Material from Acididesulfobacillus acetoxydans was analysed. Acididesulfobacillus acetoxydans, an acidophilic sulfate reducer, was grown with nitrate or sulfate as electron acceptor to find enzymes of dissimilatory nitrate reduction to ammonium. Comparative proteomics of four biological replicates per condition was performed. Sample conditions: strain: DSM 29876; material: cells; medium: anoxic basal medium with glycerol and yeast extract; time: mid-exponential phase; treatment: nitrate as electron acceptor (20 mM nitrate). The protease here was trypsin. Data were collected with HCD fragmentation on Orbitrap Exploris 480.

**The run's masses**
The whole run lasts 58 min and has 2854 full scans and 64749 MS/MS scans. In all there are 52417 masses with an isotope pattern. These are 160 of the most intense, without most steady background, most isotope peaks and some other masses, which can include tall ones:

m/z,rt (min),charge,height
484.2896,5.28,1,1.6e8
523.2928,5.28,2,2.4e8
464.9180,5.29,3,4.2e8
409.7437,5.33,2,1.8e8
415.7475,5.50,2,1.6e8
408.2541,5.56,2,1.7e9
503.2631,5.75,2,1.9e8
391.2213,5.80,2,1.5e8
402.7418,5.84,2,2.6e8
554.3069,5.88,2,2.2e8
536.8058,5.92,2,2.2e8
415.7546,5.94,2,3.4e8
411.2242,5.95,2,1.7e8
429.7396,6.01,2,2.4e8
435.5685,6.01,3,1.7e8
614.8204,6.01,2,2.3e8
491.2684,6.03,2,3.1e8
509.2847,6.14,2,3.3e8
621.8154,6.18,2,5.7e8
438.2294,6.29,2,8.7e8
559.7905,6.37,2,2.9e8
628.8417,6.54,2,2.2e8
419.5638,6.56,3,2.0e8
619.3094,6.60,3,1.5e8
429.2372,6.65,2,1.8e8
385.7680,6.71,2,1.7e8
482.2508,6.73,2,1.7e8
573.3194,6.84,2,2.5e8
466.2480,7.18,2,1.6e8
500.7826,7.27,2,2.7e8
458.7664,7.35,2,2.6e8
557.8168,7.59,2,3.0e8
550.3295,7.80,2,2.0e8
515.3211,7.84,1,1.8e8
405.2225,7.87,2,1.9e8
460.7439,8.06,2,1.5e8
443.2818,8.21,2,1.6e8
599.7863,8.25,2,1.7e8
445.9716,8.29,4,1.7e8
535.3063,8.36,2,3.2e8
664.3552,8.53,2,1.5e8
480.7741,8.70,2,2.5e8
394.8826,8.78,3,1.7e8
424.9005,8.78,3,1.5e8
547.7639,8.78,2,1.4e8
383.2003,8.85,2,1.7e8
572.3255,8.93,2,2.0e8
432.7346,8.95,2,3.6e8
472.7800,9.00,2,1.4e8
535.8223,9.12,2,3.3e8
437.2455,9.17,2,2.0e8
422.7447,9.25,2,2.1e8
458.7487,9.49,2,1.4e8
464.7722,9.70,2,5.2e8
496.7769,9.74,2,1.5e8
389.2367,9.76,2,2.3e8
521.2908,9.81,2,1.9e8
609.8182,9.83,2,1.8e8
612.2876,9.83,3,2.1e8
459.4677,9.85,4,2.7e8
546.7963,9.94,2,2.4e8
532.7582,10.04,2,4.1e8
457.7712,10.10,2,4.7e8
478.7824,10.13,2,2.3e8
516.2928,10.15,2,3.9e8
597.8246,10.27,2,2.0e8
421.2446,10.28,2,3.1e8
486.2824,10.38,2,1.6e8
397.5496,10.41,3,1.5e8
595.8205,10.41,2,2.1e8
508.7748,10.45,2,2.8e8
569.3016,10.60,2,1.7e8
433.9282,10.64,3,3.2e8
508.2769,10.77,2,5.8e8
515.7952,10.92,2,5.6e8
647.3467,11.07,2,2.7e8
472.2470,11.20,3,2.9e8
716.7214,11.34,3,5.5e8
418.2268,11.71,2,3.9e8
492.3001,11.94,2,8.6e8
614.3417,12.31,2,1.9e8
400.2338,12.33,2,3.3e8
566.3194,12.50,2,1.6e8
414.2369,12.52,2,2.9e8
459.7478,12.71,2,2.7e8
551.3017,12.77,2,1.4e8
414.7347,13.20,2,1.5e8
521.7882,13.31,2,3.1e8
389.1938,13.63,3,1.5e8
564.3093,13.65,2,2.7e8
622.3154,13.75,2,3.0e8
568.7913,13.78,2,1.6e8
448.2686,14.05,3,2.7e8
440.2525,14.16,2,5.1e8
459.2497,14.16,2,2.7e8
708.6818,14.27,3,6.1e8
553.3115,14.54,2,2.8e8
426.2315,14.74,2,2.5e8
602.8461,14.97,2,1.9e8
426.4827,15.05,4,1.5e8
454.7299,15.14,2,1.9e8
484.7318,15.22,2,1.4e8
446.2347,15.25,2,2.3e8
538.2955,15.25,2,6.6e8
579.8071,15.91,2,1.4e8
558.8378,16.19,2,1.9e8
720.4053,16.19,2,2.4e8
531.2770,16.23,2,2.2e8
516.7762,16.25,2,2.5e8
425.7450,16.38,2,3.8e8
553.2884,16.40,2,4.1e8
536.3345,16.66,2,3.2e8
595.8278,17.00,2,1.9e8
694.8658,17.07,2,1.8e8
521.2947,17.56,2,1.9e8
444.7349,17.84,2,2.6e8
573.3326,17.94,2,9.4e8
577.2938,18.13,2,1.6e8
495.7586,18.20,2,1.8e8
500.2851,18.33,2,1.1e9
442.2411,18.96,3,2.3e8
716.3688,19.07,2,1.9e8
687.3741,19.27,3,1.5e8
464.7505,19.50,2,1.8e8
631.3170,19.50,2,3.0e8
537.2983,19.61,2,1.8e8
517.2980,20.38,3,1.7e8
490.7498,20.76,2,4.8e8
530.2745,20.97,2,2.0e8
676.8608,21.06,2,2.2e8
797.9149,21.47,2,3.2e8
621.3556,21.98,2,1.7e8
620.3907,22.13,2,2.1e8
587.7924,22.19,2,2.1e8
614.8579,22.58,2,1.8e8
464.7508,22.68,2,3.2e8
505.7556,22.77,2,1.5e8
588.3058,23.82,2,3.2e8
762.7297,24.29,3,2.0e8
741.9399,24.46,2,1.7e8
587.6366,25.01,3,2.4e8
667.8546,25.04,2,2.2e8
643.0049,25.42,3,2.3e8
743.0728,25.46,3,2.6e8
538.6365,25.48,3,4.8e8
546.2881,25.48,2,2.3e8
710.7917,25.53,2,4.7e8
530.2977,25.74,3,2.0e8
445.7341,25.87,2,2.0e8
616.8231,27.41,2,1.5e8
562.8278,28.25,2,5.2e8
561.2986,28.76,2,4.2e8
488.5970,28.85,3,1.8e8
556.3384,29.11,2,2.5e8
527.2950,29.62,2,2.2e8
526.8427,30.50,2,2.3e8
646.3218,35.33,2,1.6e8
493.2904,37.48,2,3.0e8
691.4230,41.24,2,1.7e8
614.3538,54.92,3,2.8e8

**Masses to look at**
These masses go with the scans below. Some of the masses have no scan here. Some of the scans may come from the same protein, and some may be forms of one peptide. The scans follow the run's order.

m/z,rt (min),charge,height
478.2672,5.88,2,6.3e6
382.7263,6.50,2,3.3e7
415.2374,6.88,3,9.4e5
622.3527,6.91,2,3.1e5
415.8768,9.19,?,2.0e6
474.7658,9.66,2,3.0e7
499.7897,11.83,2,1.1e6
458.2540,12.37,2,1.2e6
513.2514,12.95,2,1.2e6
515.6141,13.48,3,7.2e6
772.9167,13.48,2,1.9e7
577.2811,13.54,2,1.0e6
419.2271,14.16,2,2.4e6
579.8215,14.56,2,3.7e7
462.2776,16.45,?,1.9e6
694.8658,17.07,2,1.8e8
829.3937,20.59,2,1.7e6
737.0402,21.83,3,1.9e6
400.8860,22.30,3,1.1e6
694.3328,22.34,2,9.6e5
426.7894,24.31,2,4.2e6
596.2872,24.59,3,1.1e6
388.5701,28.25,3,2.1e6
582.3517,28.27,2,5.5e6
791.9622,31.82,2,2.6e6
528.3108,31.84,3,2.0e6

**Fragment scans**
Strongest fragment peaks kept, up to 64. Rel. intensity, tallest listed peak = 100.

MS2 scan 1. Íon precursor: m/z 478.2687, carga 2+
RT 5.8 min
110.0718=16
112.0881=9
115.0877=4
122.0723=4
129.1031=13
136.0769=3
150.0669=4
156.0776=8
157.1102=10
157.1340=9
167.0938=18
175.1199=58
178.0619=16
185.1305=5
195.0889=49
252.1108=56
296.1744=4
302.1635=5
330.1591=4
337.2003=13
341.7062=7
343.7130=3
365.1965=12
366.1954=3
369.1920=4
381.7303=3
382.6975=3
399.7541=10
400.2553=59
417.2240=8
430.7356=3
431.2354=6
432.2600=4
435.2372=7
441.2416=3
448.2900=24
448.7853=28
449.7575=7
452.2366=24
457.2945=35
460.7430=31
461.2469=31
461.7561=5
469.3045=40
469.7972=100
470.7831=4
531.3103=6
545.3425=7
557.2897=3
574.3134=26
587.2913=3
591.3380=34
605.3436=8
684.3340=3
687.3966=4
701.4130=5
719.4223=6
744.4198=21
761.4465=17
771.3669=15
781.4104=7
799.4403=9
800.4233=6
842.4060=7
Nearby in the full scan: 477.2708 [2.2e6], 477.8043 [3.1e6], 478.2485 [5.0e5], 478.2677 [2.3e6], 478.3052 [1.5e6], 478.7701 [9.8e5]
Peptide call: GHGIPYRR (0.98)
Protein: Chaperone protein DnaJ (dnaJ, A0A8S0X2P3)
What each peak is: 175.1199 = y1; 591.3380 = y4; 296.1744 = y4^2; 761.4465 = y6; 449.7575 = y7^2; 195.0889 = b2; 252.1108 = b3; 365.1965 = b4; 781.4104 = b7; 157.1102 = y1-H2O; 574.3134 = y4-NH3; 687.3966 = y5-NH3; 744.4198 = y6-NH3; 441.2416 = y7-NH3^2; 382.6975 = b7-NH3^2; 167.0938 = a2; 337.2003 = a4; 417.2240 = internal PYR; 110.0718 = Imm-H; 112.0881 = Imm-R-NH3; 136.0769 = Imm-Y

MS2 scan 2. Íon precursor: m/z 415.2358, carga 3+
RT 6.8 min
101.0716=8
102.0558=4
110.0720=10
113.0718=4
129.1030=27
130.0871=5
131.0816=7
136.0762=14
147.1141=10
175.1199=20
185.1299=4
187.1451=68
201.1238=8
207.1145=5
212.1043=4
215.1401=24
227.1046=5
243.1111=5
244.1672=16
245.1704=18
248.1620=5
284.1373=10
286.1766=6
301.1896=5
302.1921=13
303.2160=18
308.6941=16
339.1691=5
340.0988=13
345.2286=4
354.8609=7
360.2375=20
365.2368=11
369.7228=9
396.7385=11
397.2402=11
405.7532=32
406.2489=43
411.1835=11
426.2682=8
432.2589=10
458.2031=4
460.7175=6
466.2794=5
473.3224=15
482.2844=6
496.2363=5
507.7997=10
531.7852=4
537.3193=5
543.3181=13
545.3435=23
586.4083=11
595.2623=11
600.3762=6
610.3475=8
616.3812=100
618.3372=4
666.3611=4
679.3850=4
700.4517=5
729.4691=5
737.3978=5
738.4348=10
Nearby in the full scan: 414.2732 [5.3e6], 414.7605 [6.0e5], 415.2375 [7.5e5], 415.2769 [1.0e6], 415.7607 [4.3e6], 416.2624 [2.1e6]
Peptide call: GTAYIKQHGIR (0.99)
Protein: Aldolase-type TIM barrel (DEACI_4105, A0A8S0WIE4)
What each peak is: 175.1199 = y1; 345.2286 = y3; 482.2844 = y4; 610.3475 = y5; 738.4348 = y6; 369.7228 = y6^2; 426.2682 = y7^2; 507.7997 = y8^2; 543.3181 = y9^2; 212.1043 = b3-H2O; 131.0816 = a2; 101.0716 = Imm-Q; 110.0720 = Imm-H; 136.0762 = Imm-Y
Looks chimeric with: TLAIEKR/2 at m/z 415.76, with 215.1401 = b2; 286.1766 = b3; 303.2160 = y2; 432.2589 = y3; 545.3435 = y4; 616.3812 = y5; 729.4691 = y6

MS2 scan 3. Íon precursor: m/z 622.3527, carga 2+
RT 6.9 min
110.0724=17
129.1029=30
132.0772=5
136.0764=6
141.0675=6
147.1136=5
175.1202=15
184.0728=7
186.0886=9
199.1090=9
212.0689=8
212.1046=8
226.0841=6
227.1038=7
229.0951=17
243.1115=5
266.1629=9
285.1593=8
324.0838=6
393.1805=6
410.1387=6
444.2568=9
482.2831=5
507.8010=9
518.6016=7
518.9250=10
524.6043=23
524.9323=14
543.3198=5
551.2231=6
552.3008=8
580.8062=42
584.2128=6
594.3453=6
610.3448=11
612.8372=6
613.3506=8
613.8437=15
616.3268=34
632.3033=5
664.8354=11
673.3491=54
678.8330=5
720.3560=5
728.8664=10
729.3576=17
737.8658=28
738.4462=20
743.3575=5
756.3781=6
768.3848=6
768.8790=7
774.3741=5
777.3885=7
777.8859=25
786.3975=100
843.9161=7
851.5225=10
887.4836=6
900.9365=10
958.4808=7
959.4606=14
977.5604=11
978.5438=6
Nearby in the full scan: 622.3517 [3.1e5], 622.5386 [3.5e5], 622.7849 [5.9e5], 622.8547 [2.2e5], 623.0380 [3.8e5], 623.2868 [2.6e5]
Same neutral mass as scan 2, at another charge and at about the same time. Shared peaks include that scan's y1, y4, y5, y6, y8^2 and y9^2.
Peptide call: GTAYIKQHGIR (0.99)
Protein: Aldolase-type TIM barrel (DEACI_4105, A0A8S0WIE4)
What each peak is: 175.1202 = y1; 482.2831 = y4; 610.3448 = y5; 738.4462 = y6; 851.5225 = y7; 507.8010 = y8^2; 543.3198 = y9^2; 393.1805 = b4; 141.0675 = b2-H2O; 212.1046 = b3-H2O; 613.3506 = p-H2O^2; 613.8437 = p-NH3^2; 110.0724 = Imm-H; 136.0764 = Imm-Y

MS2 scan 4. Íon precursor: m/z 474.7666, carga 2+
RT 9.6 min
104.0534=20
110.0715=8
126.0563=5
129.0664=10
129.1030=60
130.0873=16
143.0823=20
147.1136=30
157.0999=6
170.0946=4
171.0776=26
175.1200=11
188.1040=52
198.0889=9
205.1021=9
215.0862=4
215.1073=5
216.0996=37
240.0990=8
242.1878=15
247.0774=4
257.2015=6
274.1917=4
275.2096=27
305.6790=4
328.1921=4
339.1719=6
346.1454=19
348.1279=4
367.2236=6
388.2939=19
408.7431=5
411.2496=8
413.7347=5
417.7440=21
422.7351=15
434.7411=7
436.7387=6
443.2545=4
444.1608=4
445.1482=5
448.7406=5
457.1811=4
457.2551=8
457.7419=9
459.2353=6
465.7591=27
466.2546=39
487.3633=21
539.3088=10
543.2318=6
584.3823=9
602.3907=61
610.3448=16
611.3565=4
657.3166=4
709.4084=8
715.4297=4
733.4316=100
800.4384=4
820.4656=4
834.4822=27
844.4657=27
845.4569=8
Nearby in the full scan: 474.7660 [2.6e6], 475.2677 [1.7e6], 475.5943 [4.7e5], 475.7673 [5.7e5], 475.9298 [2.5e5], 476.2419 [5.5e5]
Peptide call: NTMDVLKK (0.99)
Protein: Aldolase-type TIM barrel (DEACI_4105, A0A8S0WIE4)
What each peak is: 147.1136 = y1; 275.2096 = y2; 388.2939 = y3; 487.3633 = y4; 602.3907 = y5; 733.4316 = y6; 367.2236 = y6^2; 834.4822 = y7; 417.7440 = y7^2; 216.0996 = b2; 129.1030 = y1-H2O; 130.0873 = y1-NH3; 584.3823 = y5-H2O; 408.7431 = y7-H2O^2; 198.0889 = b2-H2O; 444.1608 = b4-H2O; 543.2318 = b5-H2O; 188.1040 = a2; 465.7591 = p-H2O^2; 466.2546 = p-NH3^2; 242.1878 = internal LK; 247.0774 = internal MD; 346.1454 = internal MDV; 104.0534 = Imm-M

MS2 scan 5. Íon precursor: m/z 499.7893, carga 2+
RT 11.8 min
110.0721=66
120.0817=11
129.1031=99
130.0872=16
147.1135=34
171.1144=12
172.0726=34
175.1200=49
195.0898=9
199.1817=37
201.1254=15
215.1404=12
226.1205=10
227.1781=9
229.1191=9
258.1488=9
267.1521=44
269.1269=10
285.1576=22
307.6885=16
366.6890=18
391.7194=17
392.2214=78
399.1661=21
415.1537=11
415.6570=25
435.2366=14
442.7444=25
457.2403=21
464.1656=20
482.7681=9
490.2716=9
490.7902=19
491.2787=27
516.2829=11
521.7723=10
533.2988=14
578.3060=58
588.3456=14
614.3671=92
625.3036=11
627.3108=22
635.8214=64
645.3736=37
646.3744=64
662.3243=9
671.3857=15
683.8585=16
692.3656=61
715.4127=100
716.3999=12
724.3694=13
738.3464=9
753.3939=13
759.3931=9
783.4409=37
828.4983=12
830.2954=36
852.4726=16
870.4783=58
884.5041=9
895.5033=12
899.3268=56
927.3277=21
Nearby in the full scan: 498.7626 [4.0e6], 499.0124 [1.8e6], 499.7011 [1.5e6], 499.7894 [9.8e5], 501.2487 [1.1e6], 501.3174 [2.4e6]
Peptide call: KSFFDKVK (0.98)
Protein: Chaperone protein DnaJ (dnaJ, A0A8S0X2P3)
What each peak is: 147.1135 = y1; 783.4409 = y6; 392.2214 = y6^2; 870.4783 = y7; 625.3036 = b5; 753.3939 = b6; 852.4726 = b7; 129.1031 = y1-H2O; 130.0872 = y1-NH3; 490.7902 = p-H2O^2; 491.2787 = p-NH3^2; 120.0817 = Imm-F

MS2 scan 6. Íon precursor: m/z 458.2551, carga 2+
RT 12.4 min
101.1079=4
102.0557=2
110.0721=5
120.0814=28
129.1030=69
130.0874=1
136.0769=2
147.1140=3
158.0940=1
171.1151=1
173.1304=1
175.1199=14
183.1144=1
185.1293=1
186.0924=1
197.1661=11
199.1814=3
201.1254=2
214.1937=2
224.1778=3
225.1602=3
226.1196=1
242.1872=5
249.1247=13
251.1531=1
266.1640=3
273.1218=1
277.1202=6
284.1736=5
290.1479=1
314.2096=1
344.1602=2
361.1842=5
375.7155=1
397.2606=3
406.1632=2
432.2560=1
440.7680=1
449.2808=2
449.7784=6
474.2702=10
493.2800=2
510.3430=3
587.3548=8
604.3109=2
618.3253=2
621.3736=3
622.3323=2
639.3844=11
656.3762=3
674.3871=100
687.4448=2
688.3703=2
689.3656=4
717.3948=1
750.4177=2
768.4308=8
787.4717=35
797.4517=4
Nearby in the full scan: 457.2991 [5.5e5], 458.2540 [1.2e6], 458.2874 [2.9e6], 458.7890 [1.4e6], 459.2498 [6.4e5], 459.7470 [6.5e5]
Peptide call: FEEILHK (0.99)
Protein: Aldolase-type TIM barrel (DEACI_4105, A0A8S0WIE4)
What each peak is: 147.1140 = y1; 284.1736 = y2; 397.2606 = y3; 510.3430 = y4; 639.3844 = y5; 768.4308 = y6; 277.1202 = b2; 406.1632 = b3; 129.1030 = y1-H2O; 130.0874 = y1-NH3; 266.1640 = y2-H2O; 621.3736 = y5-H2O; 750.4177 = y6-H2O; 375.7155 = y6-H2O^2; 249.1247 = a2; 493.2800 = internal EILH; 101.1079 = Imm-K; 102.0557 = Imm-E; 110.0721 = Imm-H; 120.0814 = Imm-F

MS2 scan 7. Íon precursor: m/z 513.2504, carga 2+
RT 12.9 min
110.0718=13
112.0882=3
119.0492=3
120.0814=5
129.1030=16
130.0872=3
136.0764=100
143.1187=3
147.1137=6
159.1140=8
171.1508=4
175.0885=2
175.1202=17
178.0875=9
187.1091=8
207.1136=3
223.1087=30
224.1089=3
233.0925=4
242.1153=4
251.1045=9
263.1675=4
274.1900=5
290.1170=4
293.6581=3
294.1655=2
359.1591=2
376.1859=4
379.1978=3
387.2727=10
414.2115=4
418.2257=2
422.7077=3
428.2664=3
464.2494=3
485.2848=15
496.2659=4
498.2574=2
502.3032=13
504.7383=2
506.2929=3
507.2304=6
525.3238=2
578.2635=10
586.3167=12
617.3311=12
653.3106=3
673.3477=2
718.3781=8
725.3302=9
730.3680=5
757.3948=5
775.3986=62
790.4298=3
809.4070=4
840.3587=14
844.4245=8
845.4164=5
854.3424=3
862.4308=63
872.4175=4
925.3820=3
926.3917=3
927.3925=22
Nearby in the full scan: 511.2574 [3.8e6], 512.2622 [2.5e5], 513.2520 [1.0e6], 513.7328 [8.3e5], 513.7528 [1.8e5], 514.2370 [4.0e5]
Peptide call: YSGTDDLVR (0.99)
Protein: Formylmethanofuran dehydrogenase subunit E (DEACI_1919, A0A8S0Y2V8)
What each peak is: 175.1202 = y1; 274.1900 = y2; 387.2727 = y3; 502.3032 = y4; 617.3311 = y5; 718.3781 = y6; 775.3986 = y7; 862.4308 = y8; 251.1045 = b2; 757.3948 = y7-H2O; 379.1978 = y7-H2O^2; 844.4245 = y8-H2O; 845.4164 = y8-NH3; 233.0925 = b2-H2O; 290.1170 = b3-H2O; 223.1087 = a2; 504.7383 = p-NH3^2; 112.0882 = Imm-R-NH3; 136.0764 = Imm-Y

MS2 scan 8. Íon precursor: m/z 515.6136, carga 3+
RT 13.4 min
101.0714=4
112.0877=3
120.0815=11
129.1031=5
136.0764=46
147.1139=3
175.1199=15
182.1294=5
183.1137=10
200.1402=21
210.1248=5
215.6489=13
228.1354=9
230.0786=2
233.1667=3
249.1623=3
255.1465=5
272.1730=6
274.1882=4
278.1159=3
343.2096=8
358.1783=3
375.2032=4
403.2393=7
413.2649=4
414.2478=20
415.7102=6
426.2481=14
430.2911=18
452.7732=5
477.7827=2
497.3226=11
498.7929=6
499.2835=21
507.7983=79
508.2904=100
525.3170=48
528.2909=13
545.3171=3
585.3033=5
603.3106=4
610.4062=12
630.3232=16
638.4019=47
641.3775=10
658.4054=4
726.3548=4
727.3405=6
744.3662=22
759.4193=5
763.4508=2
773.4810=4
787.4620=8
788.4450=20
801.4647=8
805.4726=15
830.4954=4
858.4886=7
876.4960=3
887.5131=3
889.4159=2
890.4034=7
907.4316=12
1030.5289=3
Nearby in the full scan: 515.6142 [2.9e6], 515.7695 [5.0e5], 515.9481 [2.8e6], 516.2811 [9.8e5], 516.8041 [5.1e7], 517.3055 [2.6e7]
Peptide call: RTPAVLYNDTAAPR (0.99)
Protein: Formylmethanofuran dehydrogenase subunit E (DEACI_1919, A0A8S0Y2V8)
What each peak is: 175.1199 = y1; 272.1730 = y2; 343.2096 = y3; 414.2478 = y4; 630.3232 = y6; 744.3662 = y7; 907.4316 = y8; 426.2481 = b4; 525.3170 = b5; 638.4019 = b6; 801.4647 = b7; 1030.5289 = b9; 255.1465 = y2-NH3; 726.3548 = y7-H2O; 727.3405 = y7-NH3; 889.4159 = y8-H2O; 890.4034 = y8-NH3; 508.2904 = b5-NH3; 497.3226 = a5; 610.4062 = a6; 230.0786 = internal ND; 278.1159 = internal YN; 112.0877 = Imm-R-NH3; 136.0764 = Imm-Y

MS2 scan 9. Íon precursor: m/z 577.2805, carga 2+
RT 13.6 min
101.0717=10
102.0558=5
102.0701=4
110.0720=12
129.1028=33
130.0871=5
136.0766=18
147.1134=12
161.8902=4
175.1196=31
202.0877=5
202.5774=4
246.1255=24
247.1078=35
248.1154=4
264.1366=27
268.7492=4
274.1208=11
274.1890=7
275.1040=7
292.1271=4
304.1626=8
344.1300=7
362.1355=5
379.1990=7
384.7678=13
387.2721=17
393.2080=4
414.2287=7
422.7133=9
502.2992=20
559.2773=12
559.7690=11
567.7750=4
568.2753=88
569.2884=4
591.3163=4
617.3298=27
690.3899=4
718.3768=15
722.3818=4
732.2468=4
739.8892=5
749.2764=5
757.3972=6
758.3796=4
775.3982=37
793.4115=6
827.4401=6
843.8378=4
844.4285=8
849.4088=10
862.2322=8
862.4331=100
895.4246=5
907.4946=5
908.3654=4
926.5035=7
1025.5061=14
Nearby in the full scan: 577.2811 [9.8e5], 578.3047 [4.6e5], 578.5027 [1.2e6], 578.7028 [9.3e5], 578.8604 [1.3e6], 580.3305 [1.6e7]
Against scan 7, the neutral mass is about 128.06 Da heavier. Shared peaks include that scan's y1, y2, y3, y4, y5, y6, y7 and y8.
Peptide call: QYSGTDDLVR (0.99)
Protein: Formylmethanofuran dehydrogenase subunit E (DEACI_1919, A0A8S0Y2V8)
What each peak is: 175.1196 = y1; 274.1890 = y2; 387.2721 = y3; 502.2992 = y4; 617.3298 = y5; 718.3768 = y6; 775.3982 = y7; 862.4331 = y8; 1025.5061 = y9; 292.1271 = b2; 757.3972 = y7-H2O; 758.3796 = y7-NH3; 379.1990 = y7-H2O^2; 844.4285 = y8-H2O; 422.7133 = y8-H2O^2; 274.1208 = b2-H2O; 275.1040 = b2-NH3; 362.1355 = b3-NH3; 749.2764 = b7-H2O; 101.0717 = a1; 264.1366 = a2; 568.2753 = p-H2O^2; 136.0766 = Imm-Y

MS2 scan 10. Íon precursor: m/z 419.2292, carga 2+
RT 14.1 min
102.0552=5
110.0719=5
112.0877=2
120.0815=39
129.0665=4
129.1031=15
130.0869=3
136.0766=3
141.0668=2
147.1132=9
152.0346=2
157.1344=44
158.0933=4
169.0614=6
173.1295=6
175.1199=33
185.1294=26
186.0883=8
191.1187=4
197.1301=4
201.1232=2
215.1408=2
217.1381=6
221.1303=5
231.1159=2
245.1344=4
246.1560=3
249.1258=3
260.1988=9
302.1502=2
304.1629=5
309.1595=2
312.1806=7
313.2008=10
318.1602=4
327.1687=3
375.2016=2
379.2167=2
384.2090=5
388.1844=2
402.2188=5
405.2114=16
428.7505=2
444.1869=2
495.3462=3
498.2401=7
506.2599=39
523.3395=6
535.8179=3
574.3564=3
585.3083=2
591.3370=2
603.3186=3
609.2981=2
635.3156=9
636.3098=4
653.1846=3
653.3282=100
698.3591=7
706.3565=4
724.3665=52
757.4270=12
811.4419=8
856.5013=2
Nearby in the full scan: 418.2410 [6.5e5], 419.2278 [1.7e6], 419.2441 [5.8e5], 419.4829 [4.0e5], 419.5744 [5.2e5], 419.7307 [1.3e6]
Peptide call: LAFTTER (0.99)
Protein: Polysaccharide deacetylase (DEACI_2363, A0A8S0XBW1)
What each peak is: 175.1199 = y1; 304.1629 = y2; 405.2114 = y3; 506.2599 = y4; 653.3282 = y5; 327.1687 = y5^2; 724.3665 = y6; 185.1294 = b2; 158.0933 = y1-NH3; 388.1844 = y3-NH3; 635.3156 = y5-H2O; 318.1602 = y5-H2O^2; 706.3565 = y6-H2O; 157.1344 = a2; 221.1303 = internal FT-CO; 231.1159 = internal FT-H2O; 249.1258 = internal FT; 102.0552 = Imm-E; 112.0877 = Imm-R-NH3; 120.0815 = Imm-F

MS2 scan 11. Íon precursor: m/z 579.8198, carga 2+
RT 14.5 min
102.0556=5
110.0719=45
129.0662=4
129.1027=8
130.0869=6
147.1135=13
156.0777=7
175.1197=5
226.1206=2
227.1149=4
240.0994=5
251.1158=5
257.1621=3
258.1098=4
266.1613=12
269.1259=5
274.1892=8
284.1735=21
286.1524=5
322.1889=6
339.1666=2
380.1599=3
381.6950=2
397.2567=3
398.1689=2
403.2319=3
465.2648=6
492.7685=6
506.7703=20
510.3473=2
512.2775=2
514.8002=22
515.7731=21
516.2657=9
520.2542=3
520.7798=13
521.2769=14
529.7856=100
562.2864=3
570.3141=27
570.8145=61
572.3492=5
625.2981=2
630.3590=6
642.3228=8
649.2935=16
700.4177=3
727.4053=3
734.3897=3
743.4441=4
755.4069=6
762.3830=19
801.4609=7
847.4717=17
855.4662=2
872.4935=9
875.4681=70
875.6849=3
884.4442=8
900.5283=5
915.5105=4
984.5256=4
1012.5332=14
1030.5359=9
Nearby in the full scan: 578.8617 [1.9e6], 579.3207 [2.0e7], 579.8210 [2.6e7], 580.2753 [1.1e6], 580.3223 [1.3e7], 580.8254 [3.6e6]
Compared with scan 6, this peptide measures about 243.13 Da heavier. Shared peaks include that scan's y1, y2, y3 and y4. Moved by the same mass: scan 6's b2 to 520.2542 (b4 here), b3 to 649.2935 (b5 here).
Peptide call: SRFEEILHK (0.99)
Protein: Aldolase-type TIM barrel (DEACI_4105, A0A8S0WIE4)
What each peak is: 147.1135 = y1; 284.1735 = y2; 397.2567 = y3; 510.3473 = y4; 915.5105 = y7; 520.2542 = b4; 649.2935 = b5; 762.3830 = b6; 381.6950 = b6^2; 875.4681 = b7; 1012.5332 = b8; 506.7703 = b8^2; 129.1027 = y1-H2O; 130.0869 = y1-NH3; 266.1613 = y2-H2O; 227.1149 = b2-NH3; 734.3897 = a6; 847.4717 = a7; 984.5256 = a8; 570.8145 = p-H2O^2; 102.0556 = Imm-E; 110.0719 = Imm-H
Looks chimeric with: ERELNIERV/2 at m/z 579.32, with 274.1892 = y2; 286.1524 = b2; 403.2319 = y3; 630.3590 = y5; 642.3228 = b5; 743.4441 = y6; 755.4069 = b6; 872.4935 = y7

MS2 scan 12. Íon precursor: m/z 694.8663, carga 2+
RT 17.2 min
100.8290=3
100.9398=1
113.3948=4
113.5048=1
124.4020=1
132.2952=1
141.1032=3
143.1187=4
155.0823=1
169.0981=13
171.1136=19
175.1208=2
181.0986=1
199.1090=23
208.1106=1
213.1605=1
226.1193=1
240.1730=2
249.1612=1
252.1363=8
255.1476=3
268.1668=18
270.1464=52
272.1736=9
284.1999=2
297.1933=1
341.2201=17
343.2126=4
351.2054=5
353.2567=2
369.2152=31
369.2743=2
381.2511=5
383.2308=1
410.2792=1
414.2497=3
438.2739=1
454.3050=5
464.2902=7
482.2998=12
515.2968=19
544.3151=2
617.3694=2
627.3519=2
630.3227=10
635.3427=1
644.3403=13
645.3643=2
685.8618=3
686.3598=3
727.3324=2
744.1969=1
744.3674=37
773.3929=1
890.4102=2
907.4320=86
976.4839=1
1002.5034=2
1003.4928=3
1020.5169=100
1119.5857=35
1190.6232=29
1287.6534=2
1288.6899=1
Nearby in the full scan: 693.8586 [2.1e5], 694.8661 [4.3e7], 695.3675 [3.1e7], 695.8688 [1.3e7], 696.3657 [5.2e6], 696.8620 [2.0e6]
Relative to scan 8, this peptide measures about 156.10 Da lighter. Recurring here: scan 8's y1, y2, y3, y4, y6, y7 and y8. Shifted by that mass: that scan's b4 to 270.1464 (b3 here), b5 to 369.2152 (b4 here), b6 to 482.2998 (b5 here), b7 to 645.3643 (b6 here).
Peptide call: TPAVLYNDTAAPR (0.99)
Protein: Formylmethanofuran dehydrogenase subunit E (DEACI_1919, A0A8S0Y2V8)
What each peak is: 175.1208 = y1; 272.1736 = y2; 343.2126 = y3; 414.2497 = y4; 515.2968 = y5; 630.3227 = y6; 744.3674 = y7; 907.4320 = y8; 1020.5169 = y9; 1119.5857 = y10; 1190.6232 = y11; 644.3403 = y12^2; 199.1090 = b2; 270.1464 = b3; 369.2152 = b4; 482.2998 = b5; 645.3643 = b6; 255.1476 = y2-NH3; 890.4102 = y8-NH3; 1002.5034 = y9-H2O; 1003.4928 = y9-NH3; 635.3427 = y12-H2O^2; 181.0986 = b2-H2O; 252.1363 = b3-H2O; 351.2054 = b4-H2O; 464.2902 = b5-H2O; 627.3519 = b6-H2O; 171.1136 = a2; 341.2201 = a4; 454.3050 = a5; 617.3694 = a6; 685.8618 = p-H2O^2; 141.1032 = internal PA-CO; 169.0981 = internal PA; 213.1605 = internal VL; 268.1668 = internal PAV; 284.1999 = internal AVL; 381.2511 = internal PAVL; 544.3151 = internal PAVLY; 686.3598 = p-H2O^2+i

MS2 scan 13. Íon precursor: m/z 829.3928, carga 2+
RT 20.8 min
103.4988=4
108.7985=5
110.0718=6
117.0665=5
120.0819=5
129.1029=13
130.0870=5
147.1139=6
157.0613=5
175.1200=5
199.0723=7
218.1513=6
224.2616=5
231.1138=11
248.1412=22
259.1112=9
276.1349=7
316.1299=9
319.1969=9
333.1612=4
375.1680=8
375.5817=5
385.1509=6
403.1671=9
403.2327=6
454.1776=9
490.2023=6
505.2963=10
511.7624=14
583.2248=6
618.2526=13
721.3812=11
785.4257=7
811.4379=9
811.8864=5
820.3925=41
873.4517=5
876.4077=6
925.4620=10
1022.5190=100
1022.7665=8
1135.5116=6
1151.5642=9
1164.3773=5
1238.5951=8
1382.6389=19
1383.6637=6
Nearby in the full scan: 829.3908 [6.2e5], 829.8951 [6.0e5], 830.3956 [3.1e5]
Peptide call: QFGSSEPGFSESVTAK (0.99)
Protein: Cytidylyltransferase (DEACI_2066, A0A8S0WI83)
What each peak is: 147.1139 = y1; 218.1513 = y2; 319.1969 = y3; 505.2963 = y5; 721.3812 = y7; 925.4620 = y9; 1022.5190 = y10; 511.7624 = y10^2; 1151.5642 = y11; 1238.5951 = y12; 1382.6389 = y14; 276.1349 = b2; 333.1612 = b3; 129.1029 = y1-H2O; 130.0870 = y1-NH3; 259.1112 = b2-NH3; 316.1299 = b3-NH3; 403.1671 = b4-NH3; 490.2023 = b5-NH3; 618.2526 = b6-H2O; 248.1412 = a2; 820.3925 = p-H2O^2; 120.0819 = Imm-F

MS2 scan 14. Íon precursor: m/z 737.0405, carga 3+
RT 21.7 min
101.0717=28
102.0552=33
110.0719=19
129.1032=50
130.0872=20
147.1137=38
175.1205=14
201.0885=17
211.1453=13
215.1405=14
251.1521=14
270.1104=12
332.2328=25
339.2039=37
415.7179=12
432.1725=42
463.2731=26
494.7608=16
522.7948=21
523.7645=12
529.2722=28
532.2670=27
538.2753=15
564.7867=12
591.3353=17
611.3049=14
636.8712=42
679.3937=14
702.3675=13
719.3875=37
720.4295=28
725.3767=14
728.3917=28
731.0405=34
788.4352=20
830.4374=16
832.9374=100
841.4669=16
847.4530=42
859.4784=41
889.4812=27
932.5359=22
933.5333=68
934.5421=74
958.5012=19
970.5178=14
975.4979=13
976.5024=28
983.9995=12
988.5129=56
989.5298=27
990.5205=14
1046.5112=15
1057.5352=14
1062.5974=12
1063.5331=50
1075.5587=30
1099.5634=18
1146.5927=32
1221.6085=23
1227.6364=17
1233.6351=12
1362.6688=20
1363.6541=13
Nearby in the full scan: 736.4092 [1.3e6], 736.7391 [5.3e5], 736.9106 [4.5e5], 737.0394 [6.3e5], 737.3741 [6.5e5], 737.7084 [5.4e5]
Peptide call: ELLREFAESASEQQQMGKK (0.99)
Protein: Chaperone protein DnaJ (dnaJ, A0A8S0X2P3)
What each peak is: 147.1137 = y1; 332.2328 = y3; 463.2731 = y4; 591.3353 = y5; 719.3875 = y6; 847.4530 = y7; 976.5024 = y8; 1063.5331 = y9; 532.2670 = y9^2; 1221.6085 = y11; 611.3049 = y11^2; 983.9995 = y17^2; 788.4352 = b6; 859.4784 = b7; 988.5129 = b8; 494.7608 = b8^2; 1075.5587 = b9; 538.2753 = b9^2; 1146.5927 = b10; 1233.6351 = b11; 1362.6688 = b12; 129.1032 = y1-H2O; 130.0872 = y1-NH3; 702.3675 = y6-NH3; 830.4374 = y7-NH3; 415.7179 = y7-NH3^2; 958.5012 = y8-H2O; 1046.5112 = y9-NH3; 523.7645 = y9-NH3^2; 975.4979 = y17-NH3^2; 841.4669 = b7-H2O; 970.5178 = b8-H2O; 1057.5352 = b9-H2O; 529.2722 = b9-H2O^2; 564.7867 = b10-H2O^2; 102.0552 = a1; 215.1405 = a2; 731.0405 = p-H2O^3; 201.0885 = internal AE; 101.0717 = Imm-Q

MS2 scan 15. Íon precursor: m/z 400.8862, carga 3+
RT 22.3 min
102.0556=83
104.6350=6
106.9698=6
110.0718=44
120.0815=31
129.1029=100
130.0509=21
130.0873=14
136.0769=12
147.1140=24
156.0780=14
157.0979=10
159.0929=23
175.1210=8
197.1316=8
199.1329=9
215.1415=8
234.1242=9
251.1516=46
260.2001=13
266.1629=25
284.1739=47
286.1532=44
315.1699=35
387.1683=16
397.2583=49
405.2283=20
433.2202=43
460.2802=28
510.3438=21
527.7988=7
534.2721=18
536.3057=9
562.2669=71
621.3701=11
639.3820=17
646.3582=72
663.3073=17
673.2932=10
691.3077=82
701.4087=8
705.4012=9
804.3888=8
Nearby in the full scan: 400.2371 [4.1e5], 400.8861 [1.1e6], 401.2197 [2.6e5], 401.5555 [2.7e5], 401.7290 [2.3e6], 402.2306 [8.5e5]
Compared with scan 11, this peptide measures about 42.01 Da heavier. Recurring here: that scan's y1, y2, y3 and y4. Shifted by that mass: scan 11's b4 to 562.2669, b5 to 691.3077, b6 to 804.3888.
Peptide call: [+42.0106]-SRFEEILHK (0.99)
Protein: Aldolase-type TIM barrel (DEACI_4105, A0A8S0WIE4)
What each peak is: 147.1140 = y1; 284.1739 = y2; 397.2583 = y3; 199.1329 = y3^2; 510.3438 = y4; 639.3820 = y5; 536.3057 = y8^2; 130.0509 = b1; 286.1532 = b2; 433.2202 = b3; 562.2669 = b4; 691.3077 = b5; 804.3888 = b6; 129.1029 = y1-H2O; 130.0873 = y1-NH3; 266.1629 = y2-H2O; 673.2932 = b5-H2O; 102.0556 = a1; 405.2283 = a3; 534.2721 = a4; 251.1516 = internal LH; 110.0718 = Imm-H; 120.0815 = Imm-F

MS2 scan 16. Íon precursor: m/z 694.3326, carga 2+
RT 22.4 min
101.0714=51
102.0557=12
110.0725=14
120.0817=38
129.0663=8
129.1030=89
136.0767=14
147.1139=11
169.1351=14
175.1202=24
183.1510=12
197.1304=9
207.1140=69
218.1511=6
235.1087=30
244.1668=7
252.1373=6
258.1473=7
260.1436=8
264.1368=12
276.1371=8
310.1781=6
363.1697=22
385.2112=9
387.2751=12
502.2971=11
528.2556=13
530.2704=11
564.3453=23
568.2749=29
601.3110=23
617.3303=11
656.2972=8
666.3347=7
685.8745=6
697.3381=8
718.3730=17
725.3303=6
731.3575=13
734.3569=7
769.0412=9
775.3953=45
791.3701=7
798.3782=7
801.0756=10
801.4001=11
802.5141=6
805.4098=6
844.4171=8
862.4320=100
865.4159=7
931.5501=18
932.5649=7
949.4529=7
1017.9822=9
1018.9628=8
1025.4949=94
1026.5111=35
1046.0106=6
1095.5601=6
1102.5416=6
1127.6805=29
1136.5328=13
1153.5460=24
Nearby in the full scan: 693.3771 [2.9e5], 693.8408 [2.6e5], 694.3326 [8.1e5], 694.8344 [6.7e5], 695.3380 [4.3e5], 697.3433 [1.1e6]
Relative to scan 9, this peptide measures about 234.10 Da heavier. Recurring here: that scan's y1, y3, y4, y5, y6, y7, y8 and y9.
Peptide call: SFQYSGTDDLVR (0.99)
Protein: Formylmethanofuran dehydrogenase subunit E (DEACI_1919, A0A8S0Y2V8)
What each peak is: 175.1202 = y1; 387.2751 = y3; 502.2971 = y4; 617.3303 = y5; 718.3730 = y6; 775.3953 = y7; 862.4320 = y8; 1025.4949 = y9; 1153.5460 = y10; 235.1087 = b2; 363.1697 = b3; 844.4171 = y8-H2O; 1136.5328 = y10-NH3; 568.2749 = y10-H2O^2; 207.1140 = a2; 276.1371 = internal FQ; 101.0714 = Imm-Q; 120.0817 = Imm-F; 136.0767 = Imm-Y

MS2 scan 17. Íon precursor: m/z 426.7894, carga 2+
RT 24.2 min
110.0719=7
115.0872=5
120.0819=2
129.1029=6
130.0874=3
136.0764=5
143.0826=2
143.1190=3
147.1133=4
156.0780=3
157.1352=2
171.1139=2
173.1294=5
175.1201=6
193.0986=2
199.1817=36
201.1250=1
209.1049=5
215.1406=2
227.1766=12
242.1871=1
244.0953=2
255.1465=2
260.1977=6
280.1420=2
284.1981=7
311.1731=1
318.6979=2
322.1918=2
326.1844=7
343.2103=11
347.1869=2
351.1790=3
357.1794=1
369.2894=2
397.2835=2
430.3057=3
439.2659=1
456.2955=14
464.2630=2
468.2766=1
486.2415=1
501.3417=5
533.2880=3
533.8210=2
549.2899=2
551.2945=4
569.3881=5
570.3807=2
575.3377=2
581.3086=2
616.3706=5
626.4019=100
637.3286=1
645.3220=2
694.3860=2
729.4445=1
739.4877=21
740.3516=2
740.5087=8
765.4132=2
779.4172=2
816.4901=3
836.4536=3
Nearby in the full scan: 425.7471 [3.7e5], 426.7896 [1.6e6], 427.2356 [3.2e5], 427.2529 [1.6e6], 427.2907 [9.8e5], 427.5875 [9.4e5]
Peptide call: ILGIIPAR (0.99)
Protein: Cytidylyltransferase (DEACI_2066, A0A8S0WI83)
What each peak is: 175.1201 = y1; 343.2103 = y3; 456.2955 = y4; 626.4019 = y6; 739.4877 = y7; 227.1766 = b2; 284.1981 = b3; 397.2835 = b4; 326.1844 = y3-NH3; 439.2659 = y4-NH3; 199.1817 = a2; 369.2894 = a4; 143.1190 = internal LG-CO; 171.1139 = internal LG
Looks chimeric with: AAAHLSLDAGILK/3 at m/z 427.25, with 143.0826 = b2; 147.1133 = y1; 260.1977 = y2; 351.1790 = b4; 430.3057 = y4; 464.2630 = b5; 501.3417 = y5; 551.2945 = b6; 616.3706 = y6; 816.4901 = y8

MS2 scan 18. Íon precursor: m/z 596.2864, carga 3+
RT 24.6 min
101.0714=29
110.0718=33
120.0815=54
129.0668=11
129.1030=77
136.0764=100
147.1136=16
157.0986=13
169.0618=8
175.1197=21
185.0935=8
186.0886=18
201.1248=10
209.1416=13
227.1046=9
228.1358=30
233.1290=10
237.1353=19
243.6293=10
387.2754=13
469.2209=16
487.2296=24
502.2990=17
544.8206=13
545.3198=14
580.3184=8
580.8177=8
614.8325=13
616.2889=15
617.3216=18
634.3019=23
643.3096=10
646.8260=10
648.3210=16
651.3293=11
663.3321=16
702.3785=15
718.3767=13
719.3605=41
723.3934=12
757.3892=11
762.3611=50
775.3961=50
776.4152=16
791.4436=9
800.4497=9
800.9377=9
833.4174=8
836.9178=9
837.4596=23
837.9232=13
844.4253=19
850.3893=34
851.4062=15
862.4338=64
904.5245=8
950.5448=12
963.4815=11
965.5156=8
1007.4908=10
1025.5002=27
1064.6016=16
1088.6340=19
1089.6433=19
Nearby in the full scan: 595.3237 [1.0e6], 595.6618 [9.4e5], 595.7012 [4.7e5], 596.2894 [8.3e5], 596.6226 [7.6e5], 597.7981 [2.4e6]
Compared with scan 16, the neutral mass is about 399.19 Da heavier. Shared peaks include scan 16's y1, y3, y4, y5, y6, y7, y8 and y9. Moved by the same mass: that scan's b2 to 634.3019 (b5 here), b3 to 762.3611 (b6 here).
Peptide call: HVYSFQYSGTDDLVR (0.99)
Protein: Formylmethanofuran dehydrogenase subunit E (DEACI_1919, A0A8S0Y2V8)
What each peak is: 175.1197 = y1; 387.2754 = y3; 502.2990 = y4; 617.3216 = y5; 718.3767 = y6; 775.3961 = y7; 862.4338 = y8; 1025.5002 = y9; 237.1353 = b2; 487.2296 = b4; 634.3019 = b5; 762.3611 = b6; 757.3892 = y7-H2O; 844.4253 = y8-H2O; 1007.4908 = y9-H2O; 469.2209 = b4-H2O; 616.2889 = b5-H2O; 209.1416 = a2; 101.0714 = Imm-Q; 110.0718 = Imm-H; 120.0815 = Imm-F; 136.0764 = Imm-Y

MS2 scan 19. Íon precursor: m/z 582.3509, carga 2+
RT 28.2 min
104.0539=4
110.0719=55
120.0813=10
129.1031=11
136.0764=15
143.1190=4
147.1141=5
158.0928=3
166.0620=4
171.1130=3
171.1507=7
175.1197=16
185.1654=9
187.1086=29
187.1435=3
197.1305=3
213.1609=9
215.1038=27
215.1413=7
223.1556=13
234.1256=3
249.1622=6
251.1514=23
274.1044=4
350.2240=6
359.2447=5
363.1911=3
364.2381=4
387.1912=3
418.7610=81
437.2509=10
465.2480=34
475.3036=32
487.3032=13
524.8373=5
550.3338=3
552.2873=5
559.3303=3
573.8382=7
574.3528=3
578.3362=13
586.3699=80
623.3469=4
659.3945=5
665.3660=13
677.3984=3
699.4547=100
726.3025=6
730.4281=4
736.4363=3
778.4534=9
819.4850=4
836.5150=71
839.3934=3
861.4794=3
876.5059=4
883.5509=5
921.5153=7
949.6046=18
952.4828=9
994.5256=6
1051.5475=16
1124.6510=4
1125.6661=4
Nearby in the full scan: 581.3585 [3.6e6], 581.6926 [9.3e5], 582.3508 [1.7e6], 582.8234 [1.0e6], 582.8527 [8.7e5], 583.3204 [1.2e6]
Peptide call: DVLHIVQAIR (0.99)
Protein: Aldolase-type TIM barrel (DEACI_4105, A0A8S0WIE4)
What each peak is: 175.1197 = y1; 359.2447 = y3; 487.3032 = y4; 586.3699 = y5; 699.4547 = y6; 836.5150 = y7; 418.7610 = y7^2; 949.6046 = y8; 475.3036 = y8^2; 524.8373 = y9^2; 215.1038 = b2; 465.2480 = b4; 578.3362 = b5; 677.3984 = b6; 876.5059 = b8; 158.0928 = y1-NH3; 819.4850 = y7-NH3; 659.3945 = b6-H2O; 187.1086 = a2; 437.2509 = a4; 550.3338 = a5; 573.8382 = p-NH3^2; 185.1654 = internal VL-CO; 213.1609 = internal VL; 223.1556 = internal LH-CO; 251.1514 = internal LH; 364.2381 = internal LHI; 110.0719 = Imm-H
Looks chimeric with: IGSEILEFTR/2 at m/z 582.82, with 171.1130 = b2; 387.1912 = b4; 665.3660 = y5; 778.4534 = y6; 994.5256 = y8; 1051.5475 = y9

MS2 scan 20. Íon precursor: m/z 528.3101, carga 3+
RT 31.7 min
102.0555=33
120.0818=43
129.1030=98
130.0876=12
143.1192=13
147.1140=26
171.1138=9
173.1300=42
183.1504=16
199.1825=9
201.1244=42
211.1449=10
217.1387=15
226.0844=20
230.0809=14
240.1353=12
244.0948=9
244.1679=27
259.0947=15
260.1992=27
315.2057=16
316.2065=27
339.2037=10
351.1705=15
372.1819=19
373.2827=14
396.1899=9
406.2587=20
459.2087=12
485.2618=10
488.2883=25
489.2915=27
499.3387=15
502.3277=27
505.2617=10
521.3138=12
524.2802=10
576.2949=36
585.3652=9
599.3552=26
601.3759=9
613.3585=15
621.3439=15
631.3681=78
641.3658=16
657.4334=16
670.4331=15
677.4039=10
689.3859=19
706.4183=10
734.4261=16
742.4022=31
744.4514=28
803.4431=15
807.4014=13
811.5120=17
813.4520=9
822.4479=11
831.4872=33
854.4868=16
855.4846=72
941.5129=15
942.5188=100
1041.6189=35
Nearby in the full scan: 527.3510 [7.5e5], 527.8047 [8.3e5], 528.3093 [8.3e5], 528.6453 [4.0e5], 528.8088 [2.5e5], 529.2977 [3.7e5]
Peptide call: ENGLKPLSIEEILK (0.99)
Protein: Aldolase-type TIM barrel (DEACI_4105, A0A8S0WIE4)
What each peak is: 147.1140 = y1; 260.1992 = y2; 373.2827 = y3; 502.3277 = y4; 631.3681 = y5; 744.4514 = y6; 831.4872 = y7; 1041.6189 = y9; 521.3138 = y9^2; 585.3652 = y10^2; 244.0948 = b2; 129.1030 = y1-H2O; 130.0876 = y1-NH3; 613.3585 = y5-H2O; 226.0844 = b2-H2O; 396.1899 = b4-H2O; 524.2802 = b5-H2O; 621.3439 = b6-H2O; 734.4261 = b7-H2O; 822.4479 = b8-NH3; 102.0555 = a1; 372.1819 = internal IEE; 459.2087 = internal SIEE; 485.2618 = internal IEEI

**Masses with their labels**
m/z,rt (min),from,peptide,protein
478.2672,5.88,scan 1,GHGIPYRR,dnaJ
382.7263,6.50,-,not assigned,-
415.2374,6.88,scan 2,GTAYIKQHGIR,Aldolase-type TIM barrel (A0A8S0WIE4)
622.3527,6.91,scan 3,GTAYIKQHGIR,Aldolase-type TIM barrel (A0A8S0WIE4)
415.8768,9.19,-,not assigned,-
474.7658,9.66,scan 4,NTMDVLKK,Aldolase-type TIM barrel (A0A8S0WIE4)
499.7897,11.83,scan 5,KSFFDKVK,dnaJ
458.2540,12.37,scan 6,FEEILHK,Aldolase-type TIM barrel (A0A8S0WIE4)
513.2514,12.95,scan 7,YSGTDDLVR,Formylmethanofuran dehydrogenase subunit E (A0A8S0Y2V8)
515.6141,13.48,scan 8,RTPAVLYNDTAAPR,Formylmethanofuran dehydrogenase subunit E (A0A8S0Y2V8)
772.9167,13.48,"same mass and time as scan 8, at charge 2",RTPAVLYNDTAAPR,Formylmethanofuran dehydrogenase subunit E (A0A8S0Y2V8)
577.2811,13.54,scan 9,QYSGTDDLVR,Formylmethanofuran dehydrogenase subunit E (A0A8S0Y2V8)
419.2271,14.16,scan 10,LAFTTER,Polysaccharide deacetylase (A0A8S0XBW1)
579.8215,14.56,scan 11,SRFEEILHK,Aldolase-type TIM barrel (A0A8S0WIE4)
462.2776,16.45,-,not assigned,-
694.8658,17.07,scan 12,TPAVLYNDTAAPR,Formylmethanofuran dehydrogenase subunit E (A0A8S0Y2V8)
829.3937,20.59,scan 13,QFGSSEPGFSESVTAK,Cytidylyltransferase (A0A8S0WI83)
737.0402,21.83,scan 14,ELLREFAESASEQQQMGKK,dnaJ
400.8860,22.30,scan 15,[+42.0106]-SRFEEILHK,Aldolase-type TIM barrel (A0A8S0WIE4)
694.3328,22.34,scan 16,SFQYSGTDDLVR,Formylmethanofuran dehydrogenase subunit E (A0A8S0Y2V8)
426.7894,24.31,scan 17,ILGIIPAR,Cytidylyltransferase (A0A8S0WI83)
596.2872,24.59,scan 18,HVYSFQYSGTDDLVR,Formylmethanofuran dehydrogenase subunit E (A0A8S0Y2V8)
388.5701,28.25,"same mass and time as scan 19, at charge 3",DVLHIVQAIR,Aldolase-type TIM barrel (A0A8S0WIE4)
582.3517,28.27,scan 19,DVLHIVQAIR,Aldolase-type TIM barrel (A0A8S0WIE4)
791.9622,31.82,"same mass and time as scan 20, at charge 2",ENGLKPLSIEEILK,Aldolase-type TIM barrel (A0A8S0WIE4)
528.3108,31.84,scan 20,ENGLKPLSIEEILK,Aldolase-type TIM barrel (A0A8S0WIE4)

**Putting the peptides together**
- Scans 1, 5 and 14: 3 peptides of Chaperone protein DnaJ (dnaJ, A0A8S0X2P3). These scans cover residues 310-317 and 342-367 of its 375 residues.
- Scans 2, 3, 4, 6, 11, 15, 19 and 20: 6 peptides of Aldolase-type TIM barrel (DEACI_4105, A0A8S0WIE4). These scans cover residues 2-10, 79-103, 119-128 and 326-333 of its 344 residues.
- Scans 7, 8, 9, 12, 16 and 18: 6 peptides of Formylmethanofuran dehydrogenase subunit E (DEACI_1919, A0A8S0Y2V8). These scans cover residues 81-95 and 142-155 of its 185 residues.
- Scans 13 and 17: 2 peptides of Cytidylyltransferase (DEACI_2066, A0A8S0WI83). These scans cover residues 6-13 and 132-147 of its 289 residues.